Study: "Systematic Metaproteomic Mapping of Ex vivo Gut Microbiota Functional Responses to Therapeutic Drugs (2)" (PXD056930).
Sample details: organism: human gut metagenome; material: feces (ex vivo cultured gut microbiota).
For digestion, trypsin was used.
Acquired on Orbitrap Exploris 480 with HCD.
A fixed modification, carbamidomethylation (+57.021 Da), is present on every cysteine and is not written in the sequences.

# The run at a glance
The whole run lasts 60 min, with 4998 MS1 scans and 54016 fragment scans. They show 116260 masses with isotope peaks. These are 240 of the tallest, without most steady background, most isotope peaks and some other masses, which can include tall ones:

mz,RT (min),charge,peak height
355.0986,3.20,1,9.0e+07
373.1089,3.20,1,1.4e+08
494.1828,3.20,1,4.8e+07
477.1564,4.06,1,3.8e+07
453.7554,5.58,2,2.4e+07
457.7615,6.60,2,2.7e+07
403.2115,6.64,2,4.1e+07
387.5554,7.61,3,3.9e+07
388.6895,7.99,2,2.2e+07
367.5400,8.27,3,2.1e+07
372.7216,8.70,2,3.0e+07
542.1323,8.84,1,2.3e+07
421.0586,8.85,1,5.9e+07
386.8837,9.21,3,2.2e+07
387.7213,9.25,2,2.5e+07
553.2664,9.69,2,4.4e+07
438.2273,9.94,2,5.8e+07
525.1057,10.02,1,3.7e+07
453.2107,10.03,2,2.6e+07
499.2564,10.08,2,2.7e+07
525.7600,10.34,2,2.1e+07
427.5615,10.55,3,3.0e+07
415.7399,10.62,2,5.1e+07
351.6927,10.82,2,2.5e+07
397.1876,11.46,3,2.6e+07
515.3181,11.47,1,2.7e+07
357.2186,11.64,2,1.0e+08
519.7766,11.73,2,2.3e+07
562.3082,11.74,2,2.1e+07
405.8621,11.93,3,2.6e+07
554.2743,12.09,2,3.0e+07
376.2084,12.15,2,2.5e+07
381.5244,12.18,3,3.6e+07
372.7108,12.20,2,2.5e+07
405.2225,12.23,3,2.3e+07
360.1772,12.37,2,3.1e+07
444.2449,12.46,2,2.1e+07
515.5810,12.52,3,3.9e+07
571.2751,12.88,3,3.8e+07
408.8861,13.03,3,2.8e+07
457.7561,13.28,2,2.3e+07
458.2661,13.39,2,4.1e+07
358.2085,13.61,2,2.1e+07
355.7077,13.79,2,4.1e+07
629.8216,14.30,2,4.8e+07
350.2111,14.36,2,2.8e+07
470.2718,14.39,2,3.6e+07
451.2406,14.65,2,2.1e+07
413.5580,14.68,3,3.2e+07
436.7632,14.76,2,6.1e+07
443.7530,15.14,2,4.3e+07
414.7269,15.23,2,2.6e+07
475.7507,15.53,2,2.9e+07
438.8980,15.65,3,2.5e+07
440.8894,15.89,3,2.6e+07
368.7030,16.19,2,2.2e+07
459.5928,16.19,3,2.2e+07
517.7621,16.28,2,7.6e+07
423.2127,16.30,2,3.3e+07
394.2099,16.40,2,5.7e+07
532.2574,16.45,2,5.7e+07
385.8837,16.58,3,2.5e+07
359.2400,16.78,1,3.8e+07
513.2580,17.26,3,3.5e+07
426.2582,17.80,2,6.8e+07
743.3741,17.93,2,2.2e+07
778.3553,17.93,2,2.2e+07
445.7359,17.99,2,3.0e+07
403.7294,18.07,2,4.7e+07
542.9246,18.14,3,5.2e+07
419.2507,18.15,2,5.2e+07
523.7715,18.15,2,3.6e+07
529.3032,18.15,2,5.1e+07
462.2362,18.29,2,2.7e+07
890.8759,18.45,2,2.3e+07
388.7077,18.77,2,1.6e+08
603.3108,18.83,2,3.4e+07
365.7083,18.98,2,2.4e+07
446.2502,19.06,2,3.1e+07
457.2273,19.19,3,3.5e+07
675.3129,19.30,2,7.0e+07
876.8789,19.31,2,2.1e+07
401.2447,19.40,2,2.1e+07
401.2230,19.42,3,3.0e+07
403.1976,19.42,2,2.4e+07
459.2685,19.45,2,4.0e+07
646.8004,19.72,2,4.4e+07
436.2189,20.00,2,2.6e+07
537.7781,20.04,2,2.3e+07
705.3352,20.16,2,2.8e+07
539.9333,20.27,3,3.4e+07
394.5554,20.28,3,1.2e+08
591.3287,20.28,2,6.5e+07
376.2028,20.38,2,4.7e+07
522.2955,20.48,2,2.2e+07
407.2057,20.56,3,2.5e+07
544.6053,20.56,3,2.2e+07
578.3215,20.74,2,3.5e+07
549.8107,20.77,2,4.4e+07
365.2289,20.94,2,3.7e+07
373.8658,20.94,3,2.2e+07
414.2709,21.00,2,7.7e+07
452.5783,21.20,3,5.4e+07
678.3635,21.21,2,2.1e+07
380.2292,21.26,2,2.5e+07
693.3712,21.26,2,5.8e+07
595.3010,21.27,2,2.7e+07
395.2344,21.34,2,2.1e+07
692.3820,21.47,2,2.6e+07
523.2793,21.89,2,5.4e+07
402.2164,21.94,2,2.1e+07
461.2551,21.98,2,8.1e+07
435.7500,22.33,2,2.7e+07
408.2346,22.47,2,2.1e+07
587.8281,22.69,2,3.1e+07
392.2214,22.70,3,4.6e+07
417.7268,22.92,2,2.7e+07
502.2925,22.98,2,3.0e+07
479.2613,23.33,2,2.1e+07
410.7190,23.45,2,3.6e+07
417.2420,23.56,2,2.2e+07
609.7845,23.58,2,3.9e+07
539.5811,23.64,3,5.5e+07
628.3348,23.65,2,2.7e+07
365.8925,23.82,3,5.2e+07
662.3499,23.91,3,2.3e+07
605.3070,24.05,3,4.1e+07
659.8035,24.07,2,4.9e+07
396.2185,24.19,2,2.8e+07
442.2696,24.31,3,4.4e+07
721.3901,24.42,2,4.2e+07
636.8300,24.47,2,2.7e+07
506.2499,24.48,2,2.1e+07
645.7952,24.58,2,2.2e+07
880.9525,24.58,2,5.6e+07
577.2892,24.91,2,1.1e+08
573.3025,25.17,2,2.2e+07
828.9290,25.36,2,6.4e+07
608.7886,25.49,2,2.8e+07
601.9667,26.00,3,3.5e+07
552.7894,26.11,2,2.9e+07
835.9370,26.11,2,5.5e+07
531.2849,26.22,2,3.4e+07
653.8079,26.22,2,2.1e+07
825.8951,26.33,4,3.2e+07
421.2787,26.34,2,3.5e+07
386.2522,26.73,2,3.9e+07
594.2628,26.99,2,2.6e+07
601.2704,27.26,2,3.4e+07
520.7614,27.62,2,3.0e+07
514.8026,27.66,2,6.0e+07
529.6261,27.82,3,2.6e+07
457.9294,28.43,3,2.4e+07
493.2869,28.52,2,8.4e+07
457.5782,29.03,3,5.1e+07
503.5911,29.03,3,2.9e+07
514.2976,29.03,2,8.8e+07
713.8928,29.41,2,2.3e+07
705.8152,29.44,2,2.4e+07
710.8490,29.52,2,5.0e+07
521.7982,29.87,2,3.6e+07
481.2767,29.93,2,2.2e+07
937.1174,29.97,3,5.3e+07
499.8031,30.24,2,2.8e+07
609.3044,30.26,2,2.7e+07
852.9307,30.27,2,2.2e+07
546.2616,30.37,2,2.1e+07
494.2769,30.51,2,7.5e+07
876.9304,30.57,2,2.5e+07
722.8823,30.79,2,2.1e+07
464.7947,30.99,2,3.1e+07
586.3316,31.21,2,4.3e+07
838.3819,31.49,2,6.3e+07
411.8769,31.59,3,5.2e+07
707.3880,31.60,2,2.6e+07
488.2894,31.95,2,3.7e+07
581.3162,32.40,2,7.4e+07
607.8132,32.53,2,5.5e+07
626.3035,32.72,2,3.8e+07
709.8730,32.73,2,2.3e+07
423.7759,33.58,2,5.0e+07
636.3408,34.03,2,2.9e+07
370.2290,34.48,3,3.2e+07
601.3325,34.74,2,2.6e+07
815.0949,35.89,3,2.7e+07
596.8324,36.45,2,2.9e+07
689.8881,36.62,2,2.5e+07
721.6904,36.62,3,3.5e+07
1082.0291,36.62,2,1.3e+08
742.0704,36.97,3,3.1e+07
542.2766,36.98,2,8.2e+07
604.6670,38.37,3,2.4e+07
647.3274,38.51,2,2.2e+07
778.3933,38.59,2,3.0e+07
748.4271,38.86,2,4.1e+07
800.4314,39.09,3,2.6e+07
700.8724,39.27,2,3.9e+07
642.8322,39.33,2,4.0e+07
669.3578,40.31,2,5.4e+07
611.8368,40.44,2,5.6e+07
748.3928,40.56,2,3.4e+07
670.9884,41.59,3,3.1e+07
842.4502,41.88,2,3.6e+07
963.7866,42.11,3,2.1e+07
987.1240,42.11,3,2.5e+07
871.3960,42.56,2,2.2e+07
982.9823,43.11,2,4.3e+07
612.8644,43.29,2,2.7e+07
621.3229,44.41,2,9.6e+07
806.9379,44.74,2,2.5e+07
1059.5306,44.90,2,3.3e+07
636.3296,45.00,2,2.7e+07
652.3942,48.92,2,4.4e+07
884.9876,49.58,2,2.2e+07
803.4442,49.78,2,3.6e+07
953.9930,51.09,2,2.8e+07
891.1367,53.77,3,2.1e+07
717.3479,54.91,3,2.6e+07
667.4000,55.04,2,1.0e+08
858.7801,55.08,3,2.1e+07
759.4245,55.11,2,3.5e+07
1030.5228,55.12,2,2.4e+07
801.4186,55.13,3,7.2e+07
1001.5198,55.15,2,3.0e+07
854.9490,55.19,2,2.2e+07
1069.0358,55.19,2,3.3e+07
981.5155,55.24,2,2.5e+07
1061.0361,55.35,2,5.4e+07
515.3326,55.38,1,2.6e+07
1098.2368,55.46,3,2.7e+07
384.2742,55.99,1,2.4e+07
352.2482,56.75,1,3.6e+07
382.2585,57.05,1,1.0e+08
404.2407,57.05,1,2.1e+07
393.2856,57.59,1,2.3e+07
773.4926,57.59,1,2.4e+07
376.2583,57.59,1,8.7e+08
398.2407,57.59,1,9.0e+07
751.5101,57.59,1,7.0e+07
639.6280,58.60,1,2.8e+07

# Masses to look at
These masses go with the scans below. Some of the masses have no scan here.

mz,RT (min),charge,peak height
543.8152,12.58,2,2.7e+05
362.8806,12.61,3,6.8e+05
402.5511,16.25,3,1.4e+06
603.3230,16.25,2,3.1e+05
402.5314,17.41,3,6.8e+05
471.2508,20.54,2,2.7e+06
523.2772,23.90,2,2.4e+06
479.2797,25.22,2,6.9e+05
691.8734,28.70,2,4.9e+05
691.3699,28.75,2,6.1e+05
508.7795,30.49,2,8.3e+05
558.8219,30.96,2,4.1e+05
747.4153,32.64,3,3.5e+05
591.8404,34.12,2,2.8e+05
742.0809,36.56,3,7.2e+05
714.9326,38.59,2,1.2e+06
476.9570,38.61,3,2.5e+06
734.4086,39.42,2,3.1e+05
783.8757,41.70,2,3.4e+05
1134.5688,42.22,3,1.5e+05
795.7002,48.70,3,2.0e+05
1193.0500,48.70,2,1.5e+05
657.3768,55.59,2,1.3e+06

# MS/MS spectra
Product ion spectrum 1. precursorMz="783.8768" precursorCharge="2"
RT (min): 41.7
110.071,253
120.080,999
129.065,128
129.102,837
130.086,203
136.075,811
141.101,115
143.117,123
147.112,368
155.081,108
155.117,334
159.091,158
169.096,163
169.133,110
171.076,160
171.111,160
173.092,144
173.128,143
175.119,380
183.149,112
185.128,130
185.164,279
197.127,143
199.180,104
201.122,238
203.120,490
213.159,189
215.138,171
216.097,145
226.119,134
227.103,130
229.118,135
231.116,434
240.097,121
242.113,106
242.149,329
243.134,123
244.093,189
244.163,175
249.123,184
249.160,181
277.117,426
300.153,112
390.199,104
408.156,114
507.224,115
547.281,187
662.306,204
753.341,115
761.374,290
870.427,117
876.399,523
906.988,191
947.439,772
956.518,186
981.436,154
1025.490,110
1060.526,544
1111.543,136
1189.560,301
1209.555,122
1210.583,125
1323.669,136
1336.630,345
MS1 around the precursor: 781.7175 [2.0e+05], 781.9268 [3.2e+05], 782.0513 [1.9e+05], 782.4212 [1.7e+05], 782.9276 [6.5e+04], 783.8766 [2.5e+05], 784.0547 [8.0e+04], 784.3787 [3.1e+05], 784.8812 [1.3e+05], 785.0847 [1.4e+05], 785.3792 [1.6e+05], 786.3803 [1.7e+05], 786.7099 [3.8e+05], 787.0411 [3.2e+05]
Annotation: 175.119 (y1), 547.281 (y5), 662.306 (y6), 761.374 (y7), 876.399 (y8), 947.439 (y9), 1060.526 (y10), 1189.560 (y11), 1336.630 (y12), 231.116 (b2), 507.224 (b4), 203.120 (a2), 300.153 (internal LAD), 390.199 (internal FEL), 408.156 (internal MFE), 120.080 (imm. F)
Candidate peptides:
1. VMFELADVDEATAR [0.99]

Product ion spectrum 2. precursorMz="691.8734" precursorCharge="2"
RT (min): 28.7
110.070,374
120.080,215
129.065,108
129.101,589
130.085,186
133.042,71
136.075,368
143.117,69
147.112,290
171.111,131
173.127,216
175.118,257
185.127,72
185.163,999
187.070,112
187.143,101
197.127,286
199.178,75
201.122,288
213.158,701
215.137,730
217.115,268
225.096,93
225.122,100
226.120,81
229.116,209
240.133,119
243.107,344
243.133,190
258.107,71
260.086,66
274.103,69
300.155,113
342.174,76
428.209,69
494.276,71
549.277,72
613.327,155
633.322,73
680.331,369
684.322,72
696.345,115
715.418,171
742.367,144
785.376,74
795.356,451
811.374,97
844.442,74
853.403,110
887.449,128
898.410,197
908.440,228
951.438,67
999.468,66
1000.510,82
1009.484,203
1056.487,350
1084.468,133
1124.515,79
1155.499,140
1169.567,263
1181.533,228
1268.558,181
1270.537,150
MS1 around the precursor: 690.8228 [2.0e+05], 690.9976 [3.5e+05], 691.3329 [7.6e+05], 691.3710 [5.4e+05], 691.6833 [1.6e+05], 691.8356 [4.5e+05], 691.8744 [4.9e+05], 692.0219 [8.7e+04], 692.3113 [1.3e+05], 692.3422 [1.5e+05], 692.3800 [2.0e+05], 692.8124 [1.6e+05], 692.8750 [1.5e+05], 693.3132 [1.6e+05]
Annotation: 243.107 (y2), 342.174 (y3), 613.327 (y6), 742.367 (y7), 999.468 (y9), 1056.487 (y10), 1169.567 (y11), 213.158 (b2), 225.096 (y2-H2O), 853.403 (y8-NH3), 633.322 (y12-NH3^2), 185.163 (a2), 300.155 (internal LGE), 428.209 (internal LGEQ), 110.070 (imm. H)
Candidate peptides:
1. VILGEQEGTLVHS picked at isotope +1 [0.99]

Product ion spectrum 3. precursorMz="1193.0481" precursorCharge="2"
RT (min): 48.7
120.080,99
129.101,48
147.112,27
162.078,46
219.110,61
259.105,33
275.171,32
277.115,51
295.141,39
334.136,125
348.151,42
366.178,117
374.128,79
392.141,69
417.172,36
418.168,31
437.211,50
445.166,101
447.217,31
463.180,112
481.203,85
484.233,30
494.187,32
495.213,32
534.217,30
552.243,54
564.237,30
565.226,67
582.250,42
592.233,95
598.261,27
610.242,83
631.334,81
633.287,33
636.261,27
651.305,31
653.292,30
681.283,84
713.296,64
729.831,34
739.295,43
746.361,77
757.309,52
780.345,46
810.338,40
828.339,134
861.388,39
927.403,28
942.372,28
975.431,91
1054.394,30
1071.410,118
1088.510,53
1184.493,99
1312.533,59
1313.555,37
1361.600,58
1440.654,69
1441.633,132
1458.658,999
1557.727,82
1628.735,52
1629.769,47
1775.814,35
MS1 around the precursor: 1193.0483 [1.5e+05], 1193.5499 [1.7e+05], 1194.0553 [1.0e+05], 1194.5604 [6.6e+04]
Annotation: 147.112 (y1), 275.171 (y2), 631.334 (y5), 746.361 (y6), 861.388 (y7), 975.431 (y8), 1088.510 (y9), 1361.600 (y12), 1458.658 (y13), 729.831 (y13^2), 1557.727 (y14), 1775.814 (y16), 277.115 (b2), 392.141 (b3), 463.180 (b4), 610.242 (b5), 757.309 (b6), 828.339 (b7), 927.403 (b8), 129.101 (y1-H2O), 1440.654 (y13-H2O), 1441.633 (y13-NH3), 259.105 (b2-H2O), 374.128 (b3-H2O), 445.166 (b4-H2O), 592.233 (b5-H2O), 739.295 (b6-H2O), 810.338 (b7-H2O), 582.250 (a5), 219.110 (internal AF), 295.141 (internal FF), 334.136 (internal FDA), 366.178 (internal AFF), 437.211 (internal AFFA), 481.203 (internal FDAF), 484.233 (internal PGSEI), 120.080 (imm. F)
Candidate peptides:
1. EFDAFFAVPGSEINDDNEIQK [0.99]

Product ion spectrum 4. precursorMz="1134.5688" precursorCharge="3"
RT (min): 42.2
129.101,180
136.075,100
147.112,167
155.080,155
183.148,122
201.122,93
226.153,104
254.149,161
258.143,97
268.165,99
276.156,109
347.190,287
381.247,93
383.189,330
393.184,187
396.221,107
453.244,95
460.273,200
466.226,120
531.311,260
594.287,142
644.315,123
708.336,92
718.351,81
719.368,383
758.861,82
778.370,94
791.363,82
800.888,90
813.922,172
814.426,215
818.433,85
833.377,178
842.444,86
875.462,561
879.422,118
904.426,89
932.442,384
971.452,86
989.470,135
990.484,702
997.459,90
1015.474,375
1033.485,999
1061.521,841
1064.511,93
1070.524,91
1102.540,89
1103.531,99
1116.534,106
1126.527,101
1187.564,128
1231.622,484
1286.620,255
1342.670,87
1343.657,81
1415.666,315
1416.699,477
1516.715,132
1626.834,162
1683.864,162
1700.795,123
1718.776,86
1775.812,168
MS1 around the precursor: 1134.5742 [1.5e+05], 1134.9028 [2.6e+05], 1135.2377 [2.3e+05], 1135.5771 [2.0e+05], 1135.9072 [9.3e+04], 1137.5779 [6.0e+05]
Annotation: 147.112 (y1), 276.156 (y2), 347.190 (y3), 460.273 (y4), 531.311 (y5), 719.368 (y7), 818.433 (y8), 875.462 (y9), 990.484 (y10), 1061.521 (y11), 1231.622 (y13), 1416.699 (y15), 1626.834 (y17), 813.922 (y17^2), 1683.864 (y18), 842.444 (y18^2), 1342.670 (y28^2), 393.184 (b4), 718.351 (b7), 833.377 (b8), 932.442 (b9), 1033.485 (b10), 1187.564 (b12), 594.287 (b12^2), 1286.620 (b13), 1415.666 (b14), 708.336 (b14^2), 1516.715 (b15), 758.861 (b15^2), 1775.812 (b18), 129.101 (y1-H2O), 258.143 (y2-H2O), 1015.474 (b10-H2O), 1700.795 (b17-H2O), 879.422 (b18-H2O^2), 155.080 (internal PG), 201.122 (internal VT), 254.149 (internal PGV), 268.165 (internal GPL), 383.189 (internal PGVE), 396.221 (internal PLGQ), 453.244 (internal PLGQG), 814.426 (y17^2 isotope)
Candidate peptides:
1. TPGHPEVDVTPGVETTTGPLGQGIAN(+0.98)GVGMALAEK [0.99]

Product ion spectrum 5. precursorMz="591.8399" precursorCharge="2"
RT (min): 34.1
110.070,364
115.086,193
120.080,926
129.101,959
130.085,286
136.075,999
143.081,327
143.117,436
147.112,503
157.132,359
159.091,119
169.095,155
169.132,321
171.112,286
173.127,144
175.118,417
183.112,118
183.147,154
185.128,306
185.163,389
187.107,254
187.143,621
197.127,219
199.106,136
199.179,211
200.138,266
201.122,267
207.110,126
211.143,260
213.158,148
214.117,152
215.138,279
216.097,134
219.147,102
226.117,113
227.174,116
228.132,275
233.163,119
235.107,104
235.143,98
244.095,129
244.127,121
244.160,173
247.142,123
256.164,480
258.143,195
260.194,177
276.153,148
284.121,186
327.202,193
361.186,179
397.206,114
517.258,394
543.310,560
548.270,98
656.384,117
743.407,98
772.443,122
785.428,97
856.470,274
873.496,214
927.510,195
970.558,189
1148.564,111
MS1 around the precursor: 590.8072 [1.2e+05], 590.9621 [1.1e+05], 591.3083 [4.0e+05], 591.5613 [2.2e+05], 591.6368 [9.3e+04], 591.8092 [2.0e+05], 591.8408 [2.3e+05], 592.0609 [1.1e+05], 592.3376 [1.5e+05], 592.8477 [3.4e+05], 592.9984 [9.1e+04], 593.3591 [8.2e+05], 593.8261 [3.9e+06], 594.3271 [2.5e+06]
Annotation: 147.112 (y1), 260.194 (y2), 543.310 (y5), 785.428 (y7), 856.470 (y8), 927.510 (y9), 143.081 (b2), 256.164 (b3), 327.202 (b4), 129.101 (y1-H2O), 130.085 (y1-NH3), 115.086 (a2)
Candidate peptides:
1. AALAAEIPADLK [0.99]

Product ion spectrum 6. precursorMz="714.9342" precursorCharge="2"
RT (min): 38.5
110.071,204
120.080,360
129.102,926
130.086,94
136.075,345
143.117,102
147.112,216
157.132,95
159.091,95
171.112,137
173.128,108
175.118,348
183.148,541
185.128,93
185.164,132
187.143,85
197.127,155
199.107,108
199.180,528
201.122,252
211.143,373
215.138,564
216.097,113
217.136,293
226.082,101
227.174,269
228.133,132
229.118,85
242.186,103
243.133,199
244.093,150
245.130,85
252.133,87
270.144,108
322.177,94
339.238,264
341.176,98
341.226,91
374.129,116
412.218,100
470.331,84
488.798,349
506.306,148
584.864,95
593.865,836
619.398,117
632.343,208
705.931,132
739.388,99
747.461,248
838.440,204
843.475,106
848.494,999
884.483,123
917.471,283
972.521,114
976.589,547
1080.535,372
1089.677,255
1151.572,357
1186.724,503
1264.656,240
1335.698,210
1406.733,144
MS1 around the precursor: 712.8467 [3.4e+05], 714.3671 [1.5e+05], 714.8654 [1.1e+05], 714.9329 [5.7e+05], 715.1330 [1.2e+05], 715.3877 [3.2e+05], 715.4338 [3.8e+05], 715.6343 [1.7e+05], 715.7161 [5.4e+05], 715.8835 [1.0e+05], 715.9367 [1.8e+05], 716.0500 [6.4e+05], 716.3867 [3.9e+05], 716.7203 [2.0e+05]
Annotation: 175.118 (y1), 506.306 (y4), 848.494 (y7), 976.589 (y8), 488.798 (y8^2), 1089.677 (y9), 1186.724 (y10), 593.865 (y10^2), 243.133 (b2), 584.864 (y10-H2O^2), 322.177 (b3-H2O), 215.138 (a2), 705.931 (precursor-H2O^2), 339.238 (internal PLK), 120.080 (imm. F)
Candidate peptides:
1. ELPLKTQIAFIR [0.99]
Further peaks fit a co-eluting peptide: IINEPTAAALAYGLDKGTGNR, 3+, precursor 715.72. Ions: 227.174 (b2), 632.343 (y6), 917.471 (y9), 1080.535 (y10), 1151.572 (y11), 1264.656 (y12), 1335.698 (y13), 1406.733 (y14)

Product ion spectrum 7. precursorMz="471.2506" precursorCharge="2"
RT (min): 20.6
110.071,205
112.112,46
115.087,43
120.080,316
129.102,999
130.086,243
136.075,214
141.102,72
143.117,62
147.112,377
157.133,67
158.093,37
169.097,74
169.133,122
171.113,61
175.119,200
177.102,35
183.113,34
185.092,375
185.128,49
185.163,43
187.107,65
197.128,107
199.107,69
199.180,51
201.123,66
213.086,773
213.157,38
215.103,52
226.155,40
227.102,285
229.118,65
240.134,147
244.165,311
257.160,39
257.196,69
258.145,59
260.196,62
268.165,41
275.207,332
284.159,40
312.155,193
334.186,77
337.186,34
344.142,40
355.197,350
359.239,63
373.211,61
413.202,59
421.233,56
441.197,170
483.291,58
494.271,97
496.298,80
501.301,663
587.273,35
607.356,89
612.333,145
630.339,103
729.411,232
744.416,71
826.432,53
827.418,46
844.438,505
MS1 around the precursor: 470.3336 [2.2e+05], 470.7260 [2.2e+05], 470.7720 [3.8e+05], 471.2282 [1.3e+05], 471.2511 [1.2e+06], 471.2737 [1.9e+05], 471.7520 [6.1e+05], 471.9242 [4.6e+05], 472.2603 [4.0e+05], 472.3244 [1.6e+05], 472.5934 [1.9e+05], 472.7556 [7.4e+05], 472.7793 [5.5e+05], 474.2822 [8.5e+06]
Annotation: 147.112 (y1), 275.207 (y2), 501.301 (y4), 630.339 (y5), 729.411 (y6), 844.438 (y7), 213.086 (b2), 312.155 (b3), 441.197 (b4), 129.102 (y1-H2O), 130.086 (y1-NH3), 257.196 (y2-H2O), 483.291 (y4-H2O), 612.333 (y5-H2O), 826.432 (y7-H2O), 827.418 (y7-NH3), 185.092 (a2), 284.159 (a3), 413.202 (a4), 187.107 (internal DV-CO), 199.107 (internal EP-CO), 201.123 (internal VE-CO), 215.103 (internal DV), 227.102 (internal EP), 229.118 (internal VE), 240.134 (internal EK-H2O), 258.145 (internal EK), 337.186 (internal PEK-H2O), 344.142 (internal DVE), 355.197 (internal PEK)
Candidate peptides:
1. PDVEPEKK [0.99]

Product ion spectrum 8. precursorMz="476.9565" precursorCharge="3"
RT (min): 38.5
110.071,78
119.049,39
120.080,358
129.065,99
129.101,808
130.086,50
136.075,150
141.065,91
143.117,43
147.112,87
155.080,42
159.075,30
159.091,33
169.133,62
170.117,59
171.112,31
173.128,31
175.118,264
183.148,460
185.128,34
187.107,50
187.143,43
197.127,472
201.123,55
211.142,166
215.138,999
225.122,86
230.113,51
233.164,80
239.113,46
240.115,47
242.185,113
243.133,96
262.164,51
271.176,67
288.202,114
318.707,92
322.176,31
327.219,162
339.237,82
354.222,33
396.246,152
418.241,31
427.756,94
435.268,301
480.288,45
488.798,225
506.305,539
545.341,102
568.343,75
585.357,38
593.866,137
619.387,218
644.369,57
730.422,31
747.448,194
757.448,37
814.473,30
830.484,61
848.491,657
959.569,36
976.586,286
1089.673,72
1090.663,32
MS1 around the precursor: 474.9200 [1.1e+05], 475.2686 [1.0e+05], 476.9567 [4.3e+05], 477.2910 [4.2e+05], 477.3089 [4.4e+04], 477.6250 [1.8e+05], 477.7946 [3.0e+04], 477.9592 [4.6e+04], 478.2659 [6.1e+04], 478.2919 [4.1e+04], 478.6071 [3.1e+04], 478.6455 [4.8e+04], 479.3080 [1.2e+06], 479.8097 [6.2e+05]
The same neutral mass as scan 6, at another charge and at about the same time. The peaks in common include scan 6's b2, y1, y4, y7, y8, y8^2, y9 and y10^2.
Annotation: 175.118 (y1), 288.202 (y2), 435.268 (y3), 506.305 (y4), 619.387 (y5), 747.448 (y6), 848.491 (y7), 976.586 (y8), 488.798 (y8^2), 1089.673 (y9), 545.341 (y9^2), 593.866 (y10^2), 396.246 (y10^3), 243.133 (b2), 271.176 (y2-NH3), 418.241 (y3-NH3), 730.422 (y6-NH3), 830.484 (y7-H2O), 959.569 (y8-NH3), 480.288 (y8-NH3^2), 585.357 (y10-NH3^2), 225.122 (b2-H2O), 322.176 (b3-H2O), 215.138 (a2), 183.148 (internal LP-CO), 185.128 (internal IA), 211.142 (internal LP), 230.113 (internal TQ), 242.185 (internal LK), 339.237 (internal PLK), 568.343 (internal PLKTQ), 120.080 (imm. F)
Candidate peptides:
1. ELPLKTQIAFIR [0.99]

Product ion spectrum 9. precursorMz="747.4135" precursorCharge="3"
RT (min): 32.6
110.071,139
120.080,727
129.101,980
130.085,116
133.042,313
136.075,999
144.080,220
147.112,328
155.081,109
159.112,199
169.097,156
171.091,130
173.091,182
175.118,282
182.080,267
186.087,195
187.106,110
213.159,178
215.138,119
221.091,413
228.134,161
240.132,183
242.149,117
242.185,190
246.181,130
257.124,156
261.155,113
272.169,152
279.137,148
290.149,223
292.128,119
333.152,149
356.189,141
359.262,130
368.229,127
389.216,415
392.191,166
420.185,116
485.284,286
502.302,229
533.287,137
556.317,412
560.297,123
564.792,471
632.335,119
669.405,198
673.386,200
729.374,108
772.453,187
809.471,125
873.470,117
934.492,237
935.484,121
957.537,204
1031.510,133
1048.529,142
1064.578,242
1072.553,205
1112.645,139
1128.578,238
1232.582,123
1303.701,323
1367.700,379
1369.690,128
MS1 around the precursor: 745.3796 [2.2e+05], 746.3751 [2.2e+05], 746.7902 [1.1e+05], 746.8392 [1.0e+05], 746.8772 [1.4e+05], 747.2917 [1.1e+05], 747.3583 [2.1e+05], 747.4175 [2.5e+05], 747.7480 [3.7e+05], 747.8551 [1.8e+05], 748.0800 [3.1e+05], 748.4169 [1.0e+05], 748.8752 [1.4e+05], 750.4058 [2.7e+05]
Annotation: 175.118 (y1), 485.284 (y5), 556.317 (y6), 669.405 (y7), 1128.578 (y12), 564.792 (y12^2), 1367.700 (y15), 221.091 (b2), 292.128 (b3), 420.185 (b5), 632.335 (b7), 1112.645 (b12), 935.484 (b21^2), 1064.578 (y12-CH4SO), 1303.701 (y15-CH4SO), 392.191 (a5), 186.087 (internal GAG), 228.134 (internal GAV), 240.132 (internal PAA), 242.149 (internal IAG), 257.124 (internal GAGA), 368.229 (internal KPAA), 136.075 (imm. Y)
Candidate peptides:
1. YGAGAVLLKPAAPGTGM(+15.99)IAGGPVR [0.99]

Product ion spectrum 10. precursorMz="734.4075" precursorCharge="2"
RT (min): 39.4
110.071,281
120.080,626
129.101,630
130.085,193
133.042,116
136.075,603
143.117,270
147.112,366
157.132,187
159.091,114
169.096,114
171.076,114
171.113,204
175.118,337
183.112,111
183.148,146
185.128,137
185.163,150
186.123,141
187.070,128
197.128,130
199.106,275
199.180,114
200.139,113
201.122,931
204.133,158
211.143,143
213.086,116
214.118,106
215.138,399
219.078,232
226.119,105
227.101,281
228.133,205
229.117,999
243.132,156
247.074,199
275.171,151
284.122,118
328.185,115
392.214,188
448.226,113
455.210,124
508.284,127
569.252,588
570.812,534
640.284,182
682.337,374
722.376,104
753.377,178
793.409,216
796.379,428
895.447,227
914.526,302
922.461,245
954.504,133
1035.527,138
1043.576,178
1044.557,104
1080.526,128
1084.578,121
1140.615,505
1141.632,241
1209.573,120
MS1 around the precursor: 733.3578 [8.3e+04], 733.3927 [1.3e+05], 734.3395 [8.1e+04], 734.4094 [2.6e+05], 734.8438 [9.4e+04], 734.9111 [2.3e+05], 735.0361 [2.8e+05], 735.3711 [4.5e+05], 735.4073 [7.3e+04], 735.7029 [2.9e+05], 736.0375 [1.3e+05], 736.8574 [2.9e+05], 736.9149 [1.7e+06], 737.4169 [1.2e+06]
Annotation: 147.112 (y1), 204.133 (y2), 275.171 (y3), 914.526 (y10), 1043.576 (y11), 1140.615 (y12), 570.812 (y12^2), 229.117 (b2), 328.185 (b3), 682.337 (b7), 129.101 (y1-H2O), 130.085 (y1-NH3), 186.123 (y2-H2O), 201.122 (a2), 284.122 (internal PEG)
Candidate peptides:
1. DIVPEGADAVILAGK [0.99]

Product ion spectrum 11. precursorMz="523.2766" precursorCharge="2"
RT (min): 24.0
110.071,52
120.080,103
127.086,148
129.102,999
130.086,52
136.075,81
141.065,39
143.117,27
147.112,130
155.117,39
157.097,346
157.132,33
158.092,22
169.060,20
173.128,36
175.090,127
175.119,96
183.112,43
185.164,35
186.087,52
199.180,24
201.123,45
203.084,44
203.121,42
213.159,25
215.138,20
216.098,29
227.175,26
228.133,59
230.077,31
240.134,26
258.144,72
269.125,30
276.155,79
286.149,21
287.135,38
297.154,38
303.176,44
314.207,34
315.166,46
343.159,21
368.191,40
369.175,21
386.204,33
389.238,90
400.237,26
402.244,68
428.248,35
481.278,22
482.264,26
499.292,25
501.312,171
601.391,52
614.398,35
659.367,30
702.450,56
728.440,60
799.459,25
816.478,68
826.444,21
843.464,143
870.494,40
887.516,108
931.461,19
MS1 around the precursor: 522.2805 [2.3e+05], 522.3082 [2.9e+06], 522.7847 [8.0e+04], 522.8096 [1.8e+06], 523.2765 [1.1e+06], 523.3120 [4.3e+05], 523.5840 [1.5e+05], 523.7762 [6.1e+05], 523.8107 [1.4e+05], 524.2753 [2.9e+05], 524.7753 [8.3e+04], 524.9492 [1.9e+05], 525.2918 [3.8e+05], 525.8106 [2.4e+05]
Annotation: 175.119 (y1), 303.176 (y3), 402.244 (y4), 501.312 (y5), 614.398 (y6), 728.440 (y7), 843.464 (y8), 203.084 (b2), 158.092 (y1-NH3), 286.149 (y3-NH3), 826.444 (y8-NH3), 175.090 (a2)
Candidate peptides:
1. AMDNIVVGAR [0.99]

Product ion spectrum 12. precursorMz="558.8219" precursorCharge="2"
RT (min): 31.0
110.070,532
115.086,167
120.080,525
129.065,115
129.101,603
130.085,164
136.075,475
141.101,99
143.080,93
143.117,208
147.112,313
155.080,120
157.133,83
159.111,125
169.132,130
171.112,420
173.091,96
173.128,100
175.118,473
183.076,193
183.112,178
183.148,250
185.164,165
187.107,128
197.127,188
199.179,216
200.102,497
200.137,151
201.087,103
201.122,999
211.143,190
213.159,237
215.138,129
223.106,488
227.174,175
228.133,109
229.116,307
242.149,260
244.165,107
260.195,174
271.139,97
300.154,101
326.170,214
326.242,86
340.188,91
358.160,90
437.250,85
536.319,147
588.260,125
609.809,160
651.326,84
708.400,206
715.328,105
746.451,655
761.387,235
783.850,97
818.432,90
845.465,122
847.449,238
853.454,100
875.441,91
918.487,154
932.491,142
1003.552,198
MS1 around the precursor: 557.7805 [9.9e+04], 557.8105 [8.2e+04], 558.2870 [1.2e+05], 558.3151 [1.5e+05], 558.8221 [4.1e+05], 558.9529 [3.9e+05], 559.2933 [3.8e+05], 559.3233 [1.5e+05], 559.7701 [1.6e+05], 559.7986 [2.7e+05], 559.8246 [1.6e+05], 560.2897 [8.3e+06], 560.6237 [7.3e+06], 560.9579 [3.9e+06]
Annotation: 175.118 (y1), 437.250 (y3), 536.319 (y4), 746.451 (y6), 1003.552 (y9), 171.112 (b2), 242.149 (b3), 143.117 (a2), 340.188 (internal EPL), 136.075 (imm. Y)
Candidate peptides:
1. LGAEPLVVYR [0.99]

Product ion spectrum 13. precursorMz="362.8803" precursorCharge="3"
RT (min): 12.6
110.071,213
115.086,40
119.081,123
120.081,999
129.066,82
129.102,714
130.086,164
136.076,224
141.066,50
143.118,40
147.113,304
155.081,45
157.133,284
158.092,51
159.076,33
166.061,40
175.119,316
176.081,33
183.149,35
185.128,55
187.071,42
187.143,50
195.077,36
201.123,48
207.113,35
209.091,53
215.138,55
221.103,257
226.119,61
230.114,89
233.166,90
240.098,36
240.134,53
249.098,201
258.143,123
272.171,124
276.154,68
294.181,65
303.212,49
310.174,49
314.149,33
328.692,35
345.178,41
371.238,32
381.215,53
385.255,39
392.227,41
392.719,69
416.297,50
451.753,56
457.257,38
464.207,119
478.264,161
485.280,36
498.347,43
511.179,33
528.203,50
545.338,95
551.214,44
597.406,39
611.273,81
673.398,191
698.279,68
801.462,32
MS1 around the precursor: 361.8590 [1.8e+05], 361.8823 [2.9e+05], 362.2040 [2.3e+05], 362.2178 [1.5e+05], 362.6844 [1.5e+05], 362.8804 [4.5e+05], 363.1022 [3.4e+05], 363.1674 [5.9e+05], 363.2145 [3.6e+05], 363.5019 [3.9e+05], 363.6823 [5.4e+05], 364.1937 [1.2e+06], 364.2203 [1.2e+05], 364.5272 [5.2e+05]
Annotation: 175.119 (y1), 303.212 (y2), 416.297 (y3), 545.338 (y4), 673.398 (y5), 801.462 (y6), 451.753 (y7^2), 185.128 (b2), 158.092 (y1-NH3), 328.692 (y5-NH3^2), 392.227 (y6-H2O^2), 392.719 (y6-NH3^2), 157.133 (a2)
Candidate peptides:
1. ALTQQELKR [0.99]

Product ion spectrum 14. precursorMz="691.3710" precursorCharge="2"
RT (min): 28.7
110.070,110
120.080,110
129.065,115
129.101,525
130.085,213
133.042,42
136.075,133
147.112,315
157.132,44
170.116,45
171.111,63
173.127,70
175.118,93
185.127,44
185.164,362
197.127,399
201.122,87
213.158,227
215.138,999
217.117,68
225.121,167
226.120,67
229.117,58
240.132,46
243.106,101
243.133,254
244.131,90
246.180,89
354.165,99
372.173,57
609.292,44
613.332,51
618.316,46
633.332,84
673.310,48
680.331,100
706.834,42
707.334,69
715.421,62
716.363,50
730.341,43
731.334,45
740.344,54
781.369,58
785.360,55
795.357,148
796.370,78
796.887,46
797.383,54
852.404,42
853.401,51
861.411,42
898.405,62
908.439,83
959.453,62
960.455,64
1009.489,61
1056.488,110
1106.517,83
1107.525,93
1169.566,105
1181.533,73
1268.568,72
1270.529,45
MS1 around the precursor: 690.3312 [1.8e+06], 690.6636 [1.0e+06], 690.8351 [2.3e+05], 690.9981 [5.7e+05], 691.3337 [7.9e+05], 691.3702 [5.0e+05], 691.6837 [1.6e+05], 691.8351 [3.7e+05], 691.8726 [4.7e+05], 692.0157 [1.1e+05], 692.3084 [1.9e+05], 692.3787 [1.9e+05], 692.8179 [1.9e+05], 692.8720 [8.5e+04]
Annotation: 243.106 (y2), 613.332 (y6), 1056.488 (y10), 1169.566 (y11), 213.158 (b2), 852.404 (y8-H2O), 853.401 (y8-NH3), 633.332 (y12-NH3^2), 185.164 (a2), 110.070 (imm. H)
Candidate peptides:
1. VILGEQEGTLVHS [0.90]
Further peaks fit a co-eluting peptide: LSGDTLDGETAFR, 2+, precursor 691.33. Ions: 175.118 (y1), 201.122 (b2), 680.331 (y6), 795.357 (y7), 908.439 (y8), 1009.489 (y9), 1181.533 (y11), 1268.568 (y12)

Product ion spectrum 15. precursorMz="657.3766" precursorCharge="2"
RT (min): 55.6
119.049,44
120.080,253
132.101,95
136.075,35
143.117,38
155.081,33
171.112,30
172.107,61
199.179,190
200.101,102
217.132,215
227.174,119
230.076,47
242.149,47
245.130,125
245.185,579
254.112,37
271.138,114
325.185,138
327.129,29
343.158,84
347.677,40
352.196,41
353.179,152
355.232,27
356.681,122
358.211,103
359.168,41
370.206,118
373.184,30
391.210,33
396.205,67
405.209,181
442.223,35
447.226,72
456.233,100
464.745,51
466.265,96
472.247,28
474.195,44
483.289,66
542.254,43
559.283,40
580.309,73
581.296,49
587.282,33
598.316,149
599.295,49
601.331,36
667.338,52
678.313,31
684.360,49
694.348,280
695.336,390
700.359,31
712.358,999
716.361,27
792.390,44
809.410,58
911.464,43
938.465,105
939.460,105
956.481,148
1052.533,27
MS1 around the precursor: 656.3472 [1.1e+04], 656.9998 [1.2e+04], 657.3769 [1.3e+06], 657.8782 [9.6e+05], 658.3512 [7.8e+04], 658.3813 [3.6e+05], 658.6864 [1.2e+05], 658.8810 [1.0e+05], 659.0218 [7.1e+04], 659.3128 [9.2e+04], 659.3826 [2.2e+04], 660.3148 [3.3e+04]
Annotation: 132.101 (y1), 245.185 (y2), 200.101 (b2), 271.138 (b3), 370.206 (b4), 483.289 (b5), 598.316 (b6), 712.358 (b7), 809.410 (b8), 956.481 (b9), 227.174 (y2-H2O), 254.112 (b3-NH3), 352.196 (b4-H2O), 353.179 (b4-NH3), 466.265 (b5-NH3), 580.309 (b6-H2O), 694.348 (b7-H2O), 695.336 (b7-NH3), 792.390 (b8-NH3), 938.465 (b9-H2O), 939.460 (b9-NH3), 1052.533 (b10-NH3), 172.107 (a2), 684.360 (a7), 143.117 (internal AV-CO), 171.112 (internal AV), 230.076 (internal DN), 242.149 (internal AAV), 327.129 (internal DNP), 343.158 (internal LDN), 355.232 (internal AAVL), 358.211 (internal PFI), 359.168 (internal NPF), 442.223 (internal VLDN), 474.195 (internal DNPF), 120.080 (imm. F)
Candidate peptides:
1. QAAVLDNPFILL [0.99]

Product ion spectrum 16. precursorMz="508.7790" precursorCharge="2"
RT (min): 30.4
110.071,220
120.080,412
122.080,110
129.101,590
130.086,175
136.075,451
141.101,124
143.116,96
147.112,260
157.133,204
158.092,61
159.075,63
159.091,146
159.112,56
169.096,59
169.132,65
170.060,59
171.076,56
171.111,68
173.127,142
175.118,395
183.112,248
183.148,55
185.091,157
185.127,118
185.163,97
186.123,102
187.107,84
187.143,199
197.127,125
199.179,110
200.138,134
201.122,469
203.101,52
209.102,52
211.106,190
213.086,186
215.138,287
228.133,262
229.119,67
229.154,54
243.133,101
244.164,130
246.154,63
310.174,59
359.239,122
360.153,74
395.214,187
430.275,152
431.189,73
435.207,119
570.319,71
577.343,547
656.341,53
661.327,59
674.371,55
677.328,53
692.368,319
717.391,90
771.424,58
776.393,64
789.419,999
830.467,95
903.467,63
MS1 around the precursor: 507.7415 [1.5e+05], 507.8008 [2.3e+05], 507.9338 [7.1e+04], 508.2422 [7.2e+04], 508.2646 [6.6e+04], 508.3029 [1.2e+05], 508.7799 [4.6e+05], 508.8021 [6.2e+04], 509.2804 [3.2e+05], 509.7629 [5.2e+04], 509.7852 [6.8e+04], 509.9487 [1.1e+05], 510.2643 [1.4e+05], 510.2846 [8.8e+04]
Annotation: 175.118 (y1), 246.154 (y2), 359.239 (y3), 430.275 (y4), 577.343 (y5), 692.368 (y6), 789.419 (y7), 395.214 (y7^2), 903.467 (y8), 228.133 (b2), 158.092 (y1-NH3), 211.106 (b2-NH3), 200.138 (a2), 360.153 (internal PDF), 431.189 (internal PDFA), 120.080 (imm. F)
Candidate peptides:
1. INPDFALAR [0.99]

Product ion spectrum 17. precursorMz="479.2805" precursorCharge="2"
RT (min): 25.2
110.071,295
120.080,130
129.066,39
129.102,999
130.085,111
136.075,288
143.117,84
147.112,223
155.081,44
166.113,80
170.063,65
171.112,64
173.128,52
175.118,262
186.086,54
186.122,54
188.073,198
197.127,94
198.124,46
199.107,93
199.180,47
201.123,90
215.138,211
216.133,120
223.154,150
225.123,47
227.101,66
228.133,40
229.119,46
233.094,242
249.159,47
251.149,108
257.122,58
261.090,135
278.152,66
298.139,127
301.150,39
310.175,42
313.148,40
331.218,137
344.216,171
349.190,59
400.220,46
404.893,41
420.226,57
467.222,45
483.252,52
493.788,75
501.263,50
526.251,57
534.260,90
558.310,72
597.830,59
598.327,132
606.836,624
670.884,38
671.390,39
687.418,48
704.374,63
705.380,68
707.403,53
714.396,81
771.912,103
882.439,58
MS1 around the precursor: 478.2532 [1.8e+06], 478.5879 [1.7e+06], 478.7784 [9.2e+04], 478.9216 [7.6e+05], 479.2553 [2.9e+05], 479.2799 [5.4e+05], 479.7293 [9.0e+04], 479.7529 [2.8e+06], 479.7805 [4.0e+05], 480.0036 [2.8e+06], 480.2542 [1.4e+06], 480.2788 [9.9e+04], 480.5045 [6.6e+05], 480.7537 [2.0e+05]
Annotation: 147.112 (y1), 310.175 (y2), 707.403 (y6), 251.149 (b2), 129.102 (y1-H2O), 130.085 (y1-NH3), 223.154 (a2), 110.071 (imm. H), 136.075 (imm. Y)
Candidate peptides:
1. HLLGLNYK [0.90]

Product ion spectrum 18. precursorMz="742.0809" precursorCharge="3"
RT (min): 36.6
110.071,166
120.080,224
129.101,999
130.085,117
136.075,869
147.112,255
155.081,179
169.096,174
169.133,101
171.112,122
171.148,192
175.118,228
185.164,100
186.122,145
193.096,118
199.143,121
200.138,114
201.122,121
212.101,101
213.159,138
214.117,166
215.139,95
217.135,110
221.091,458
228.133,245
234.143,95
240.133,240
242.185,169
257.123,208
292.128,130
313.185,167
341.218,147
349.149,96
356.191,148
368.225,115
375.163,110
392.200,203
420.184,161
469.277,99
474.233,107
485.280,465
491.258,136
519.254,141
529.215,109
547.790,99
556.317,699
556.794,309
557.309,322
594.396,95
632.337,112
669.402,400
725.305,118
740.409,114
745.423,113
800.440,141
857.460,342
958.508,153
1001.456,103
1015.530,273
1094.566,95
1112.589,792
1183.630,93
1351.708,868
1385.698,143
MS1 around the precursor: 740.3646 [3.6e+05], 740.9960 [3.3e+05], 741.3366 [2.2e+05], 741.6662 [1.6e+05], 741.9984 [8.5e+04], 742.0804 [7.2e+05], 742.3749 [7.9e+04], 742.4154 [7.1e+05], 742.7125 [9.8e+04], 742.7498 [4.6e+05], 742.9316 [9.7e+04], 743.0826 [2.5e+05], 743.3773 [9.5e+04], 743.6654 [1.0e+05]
Against scan 9, this peptide measures about 16.00 Da lighter. The peaks in common include scan 9's b2, b3, b5, b7, y1, y5, y6 and y7. Moved by the same mass, divided by the ion's charge: scan 9's y12 to 1112.589, y12^2 to 556.794, y15 to 1351.708.
Annotation: 175.118 (y1), 186.122 (y3^2), 485.280 (y5), 556.317 (y6), 669.402 (y7), 800.440 (y8), 857.460 (y9), 958.508 (y10), 1015.530 (y11), 1112.589 (y12), 556.794 (y12^2), 1351.708 (y15), 740.409 (y16^2), 221.091 (b2), 292.128 (b3), 349.149 (b4), 420.184 (b5), 519.254 (b6), 632.337 (b7), 745.423 (b8), 1094.566 (y12-H2O), 547.790 (y12-H2O^2), 193.096 (a2), 491.258 (a6), 155.081 (internal PG), 169.096 (internal PA), 171.112 (internal AV), 185.164 (internal VL-CO), 212.101 (internal GGP), 213.159 (internal VL), 228.133 (internal GAV), 240.133 (internal PAA), 242.185 (internal LK), 257.123 (internal GAGA), 341.218 (internal GAVL), 368.225 (internal KPAA), 136.075 (imm. Y)
Candidate peptides:
1. YGAGAVLLKPAAPGTGMIAGGPVR [0.99]

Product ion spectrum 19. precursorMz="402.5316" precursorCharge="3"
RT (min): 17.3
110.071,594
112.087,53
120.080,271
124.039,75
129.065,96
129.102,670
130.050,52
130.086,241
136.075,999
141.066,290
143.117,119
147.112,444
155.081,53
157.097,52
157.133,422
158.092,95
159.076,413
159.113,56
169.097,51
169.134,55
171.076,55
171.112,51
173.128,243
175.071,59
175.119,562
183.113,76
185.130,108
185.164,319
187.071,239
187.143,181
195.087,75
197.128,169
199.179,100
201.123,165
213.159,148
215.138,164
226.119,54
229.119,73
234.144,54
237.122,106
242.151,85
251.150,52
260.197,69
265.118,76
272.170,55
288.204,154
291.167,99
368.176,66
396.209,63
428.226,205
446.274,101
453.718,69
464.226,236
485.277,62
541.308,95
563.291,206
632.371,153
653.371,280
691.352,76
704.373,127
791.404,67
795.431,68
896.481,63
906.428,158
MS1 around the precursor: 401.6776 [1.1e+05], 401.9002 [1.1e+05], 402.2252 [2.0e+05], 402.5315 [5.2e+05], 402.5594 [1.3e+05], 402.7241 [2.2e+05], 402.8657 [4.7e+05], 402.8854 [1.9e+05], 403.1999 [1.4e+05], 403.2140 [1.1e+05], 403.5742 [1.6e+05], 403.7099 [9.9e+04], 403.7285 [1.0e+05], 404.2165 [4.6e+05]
Annotation: 175.119 (y1), 288.204 (y2), 791.404 (y6), 396.209 (y6^2), 906.428 (y7), 453.718 (y7^2), 171.112 (b2), 158.092 (y1-NH3), 143.117 (a2), 112.087 (imm. R-NH3)
Candidate peptides:
1. VAEDDMKELR [0.90]

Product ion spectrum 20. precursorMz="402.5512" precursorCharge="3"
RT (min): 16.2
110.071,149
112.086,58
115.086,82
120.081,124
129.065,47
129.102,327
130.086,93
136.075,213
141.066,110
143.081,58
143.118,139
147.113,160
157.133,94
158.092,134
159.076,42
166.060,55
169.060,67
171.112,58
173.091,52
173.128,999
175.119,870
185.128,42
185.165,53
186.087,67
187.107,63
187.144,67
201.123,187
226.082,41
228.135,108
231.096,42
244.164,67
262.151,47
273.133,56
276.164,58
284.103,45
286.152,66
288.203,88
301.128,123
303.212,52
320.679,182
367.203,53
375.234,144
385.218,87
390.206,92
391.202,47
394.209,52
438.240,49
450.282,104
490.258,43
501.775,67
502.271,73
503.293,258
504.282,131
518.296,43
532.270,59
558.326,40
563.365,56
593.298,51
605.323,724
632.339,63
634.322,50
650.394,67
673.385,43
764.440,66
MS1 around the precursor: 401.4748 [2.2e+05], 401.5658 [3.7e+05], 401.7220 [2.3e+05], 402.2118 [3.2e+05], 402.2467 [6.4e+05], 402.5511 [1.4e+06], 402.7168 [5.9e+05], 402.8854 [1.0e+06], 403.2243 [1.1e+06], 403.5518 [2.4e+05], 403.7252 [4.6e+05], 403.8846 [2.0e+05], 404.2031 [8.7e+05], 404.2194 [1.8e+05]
Annotation: 175.119 (y1), 303.212 (y2), 450.282 (y3), 563.365 (y4), 650.394 (y5), 764.440 (y6), 186.087 (b2), 438.240 (y7-NH3^2), 501.775 (y8-H2O^2), 502.271 (y8-NH3^2), 169.060 (b2-NH3), 158.092 (a2), 286.152 (a3), 112.086 (imm. R-NH3), 120.081 (imm. F)
Candidate peptides:
1. ANQQNSLFKR [0.99]

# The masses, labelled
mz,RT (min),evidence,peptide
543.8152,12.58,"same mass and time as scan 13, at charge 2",ALTQQELKR
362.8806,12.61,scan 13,ALTQQELKR
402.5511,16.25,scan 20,ANQQNSLFKR
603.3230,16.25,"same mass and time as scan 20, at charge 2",ANQQNSLFKR
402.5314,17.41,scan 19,VAEDDMKELR
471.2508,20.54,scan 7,PDVEPEKK
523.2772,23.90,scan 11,AMDNIVVGAR
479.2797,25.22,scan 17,HLLGLNYK
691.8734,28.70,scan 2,VILGEQEGTLVHS picked at isotope +1
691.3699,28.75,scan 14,VILGEQEGTLVHS
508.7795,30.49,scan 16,INPDFALAR
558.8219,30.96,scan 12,LGAEPLVVYR
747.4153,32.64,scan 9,YGAGAVLLKPAAPGTGM(+15.99)IAGGPVR
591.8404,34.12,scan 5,AALAAEIPADLK
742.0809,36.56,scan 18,YGAGAVLLKPAAPGTGMIAGGPVR
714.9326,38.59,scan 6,ELPLKTQIAFIR
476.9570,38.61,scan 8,ELPLKTQIAFIR
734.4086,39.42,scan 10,DIVPEGADAVILAGK
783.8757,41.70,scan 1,VMFELADVDEATAR
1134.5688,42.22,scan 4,TPGHPEVDVTPGVETTTGPLGQGIAN(+0.98)GVGMALAEK
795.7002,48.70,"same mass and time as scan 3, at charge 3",EFDAFFAVPGSEINDDNEIQK
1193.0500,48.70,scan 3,EFDAFFAVPGSEINDDNEIQK
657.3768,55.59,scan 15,QAAVLDNPFILL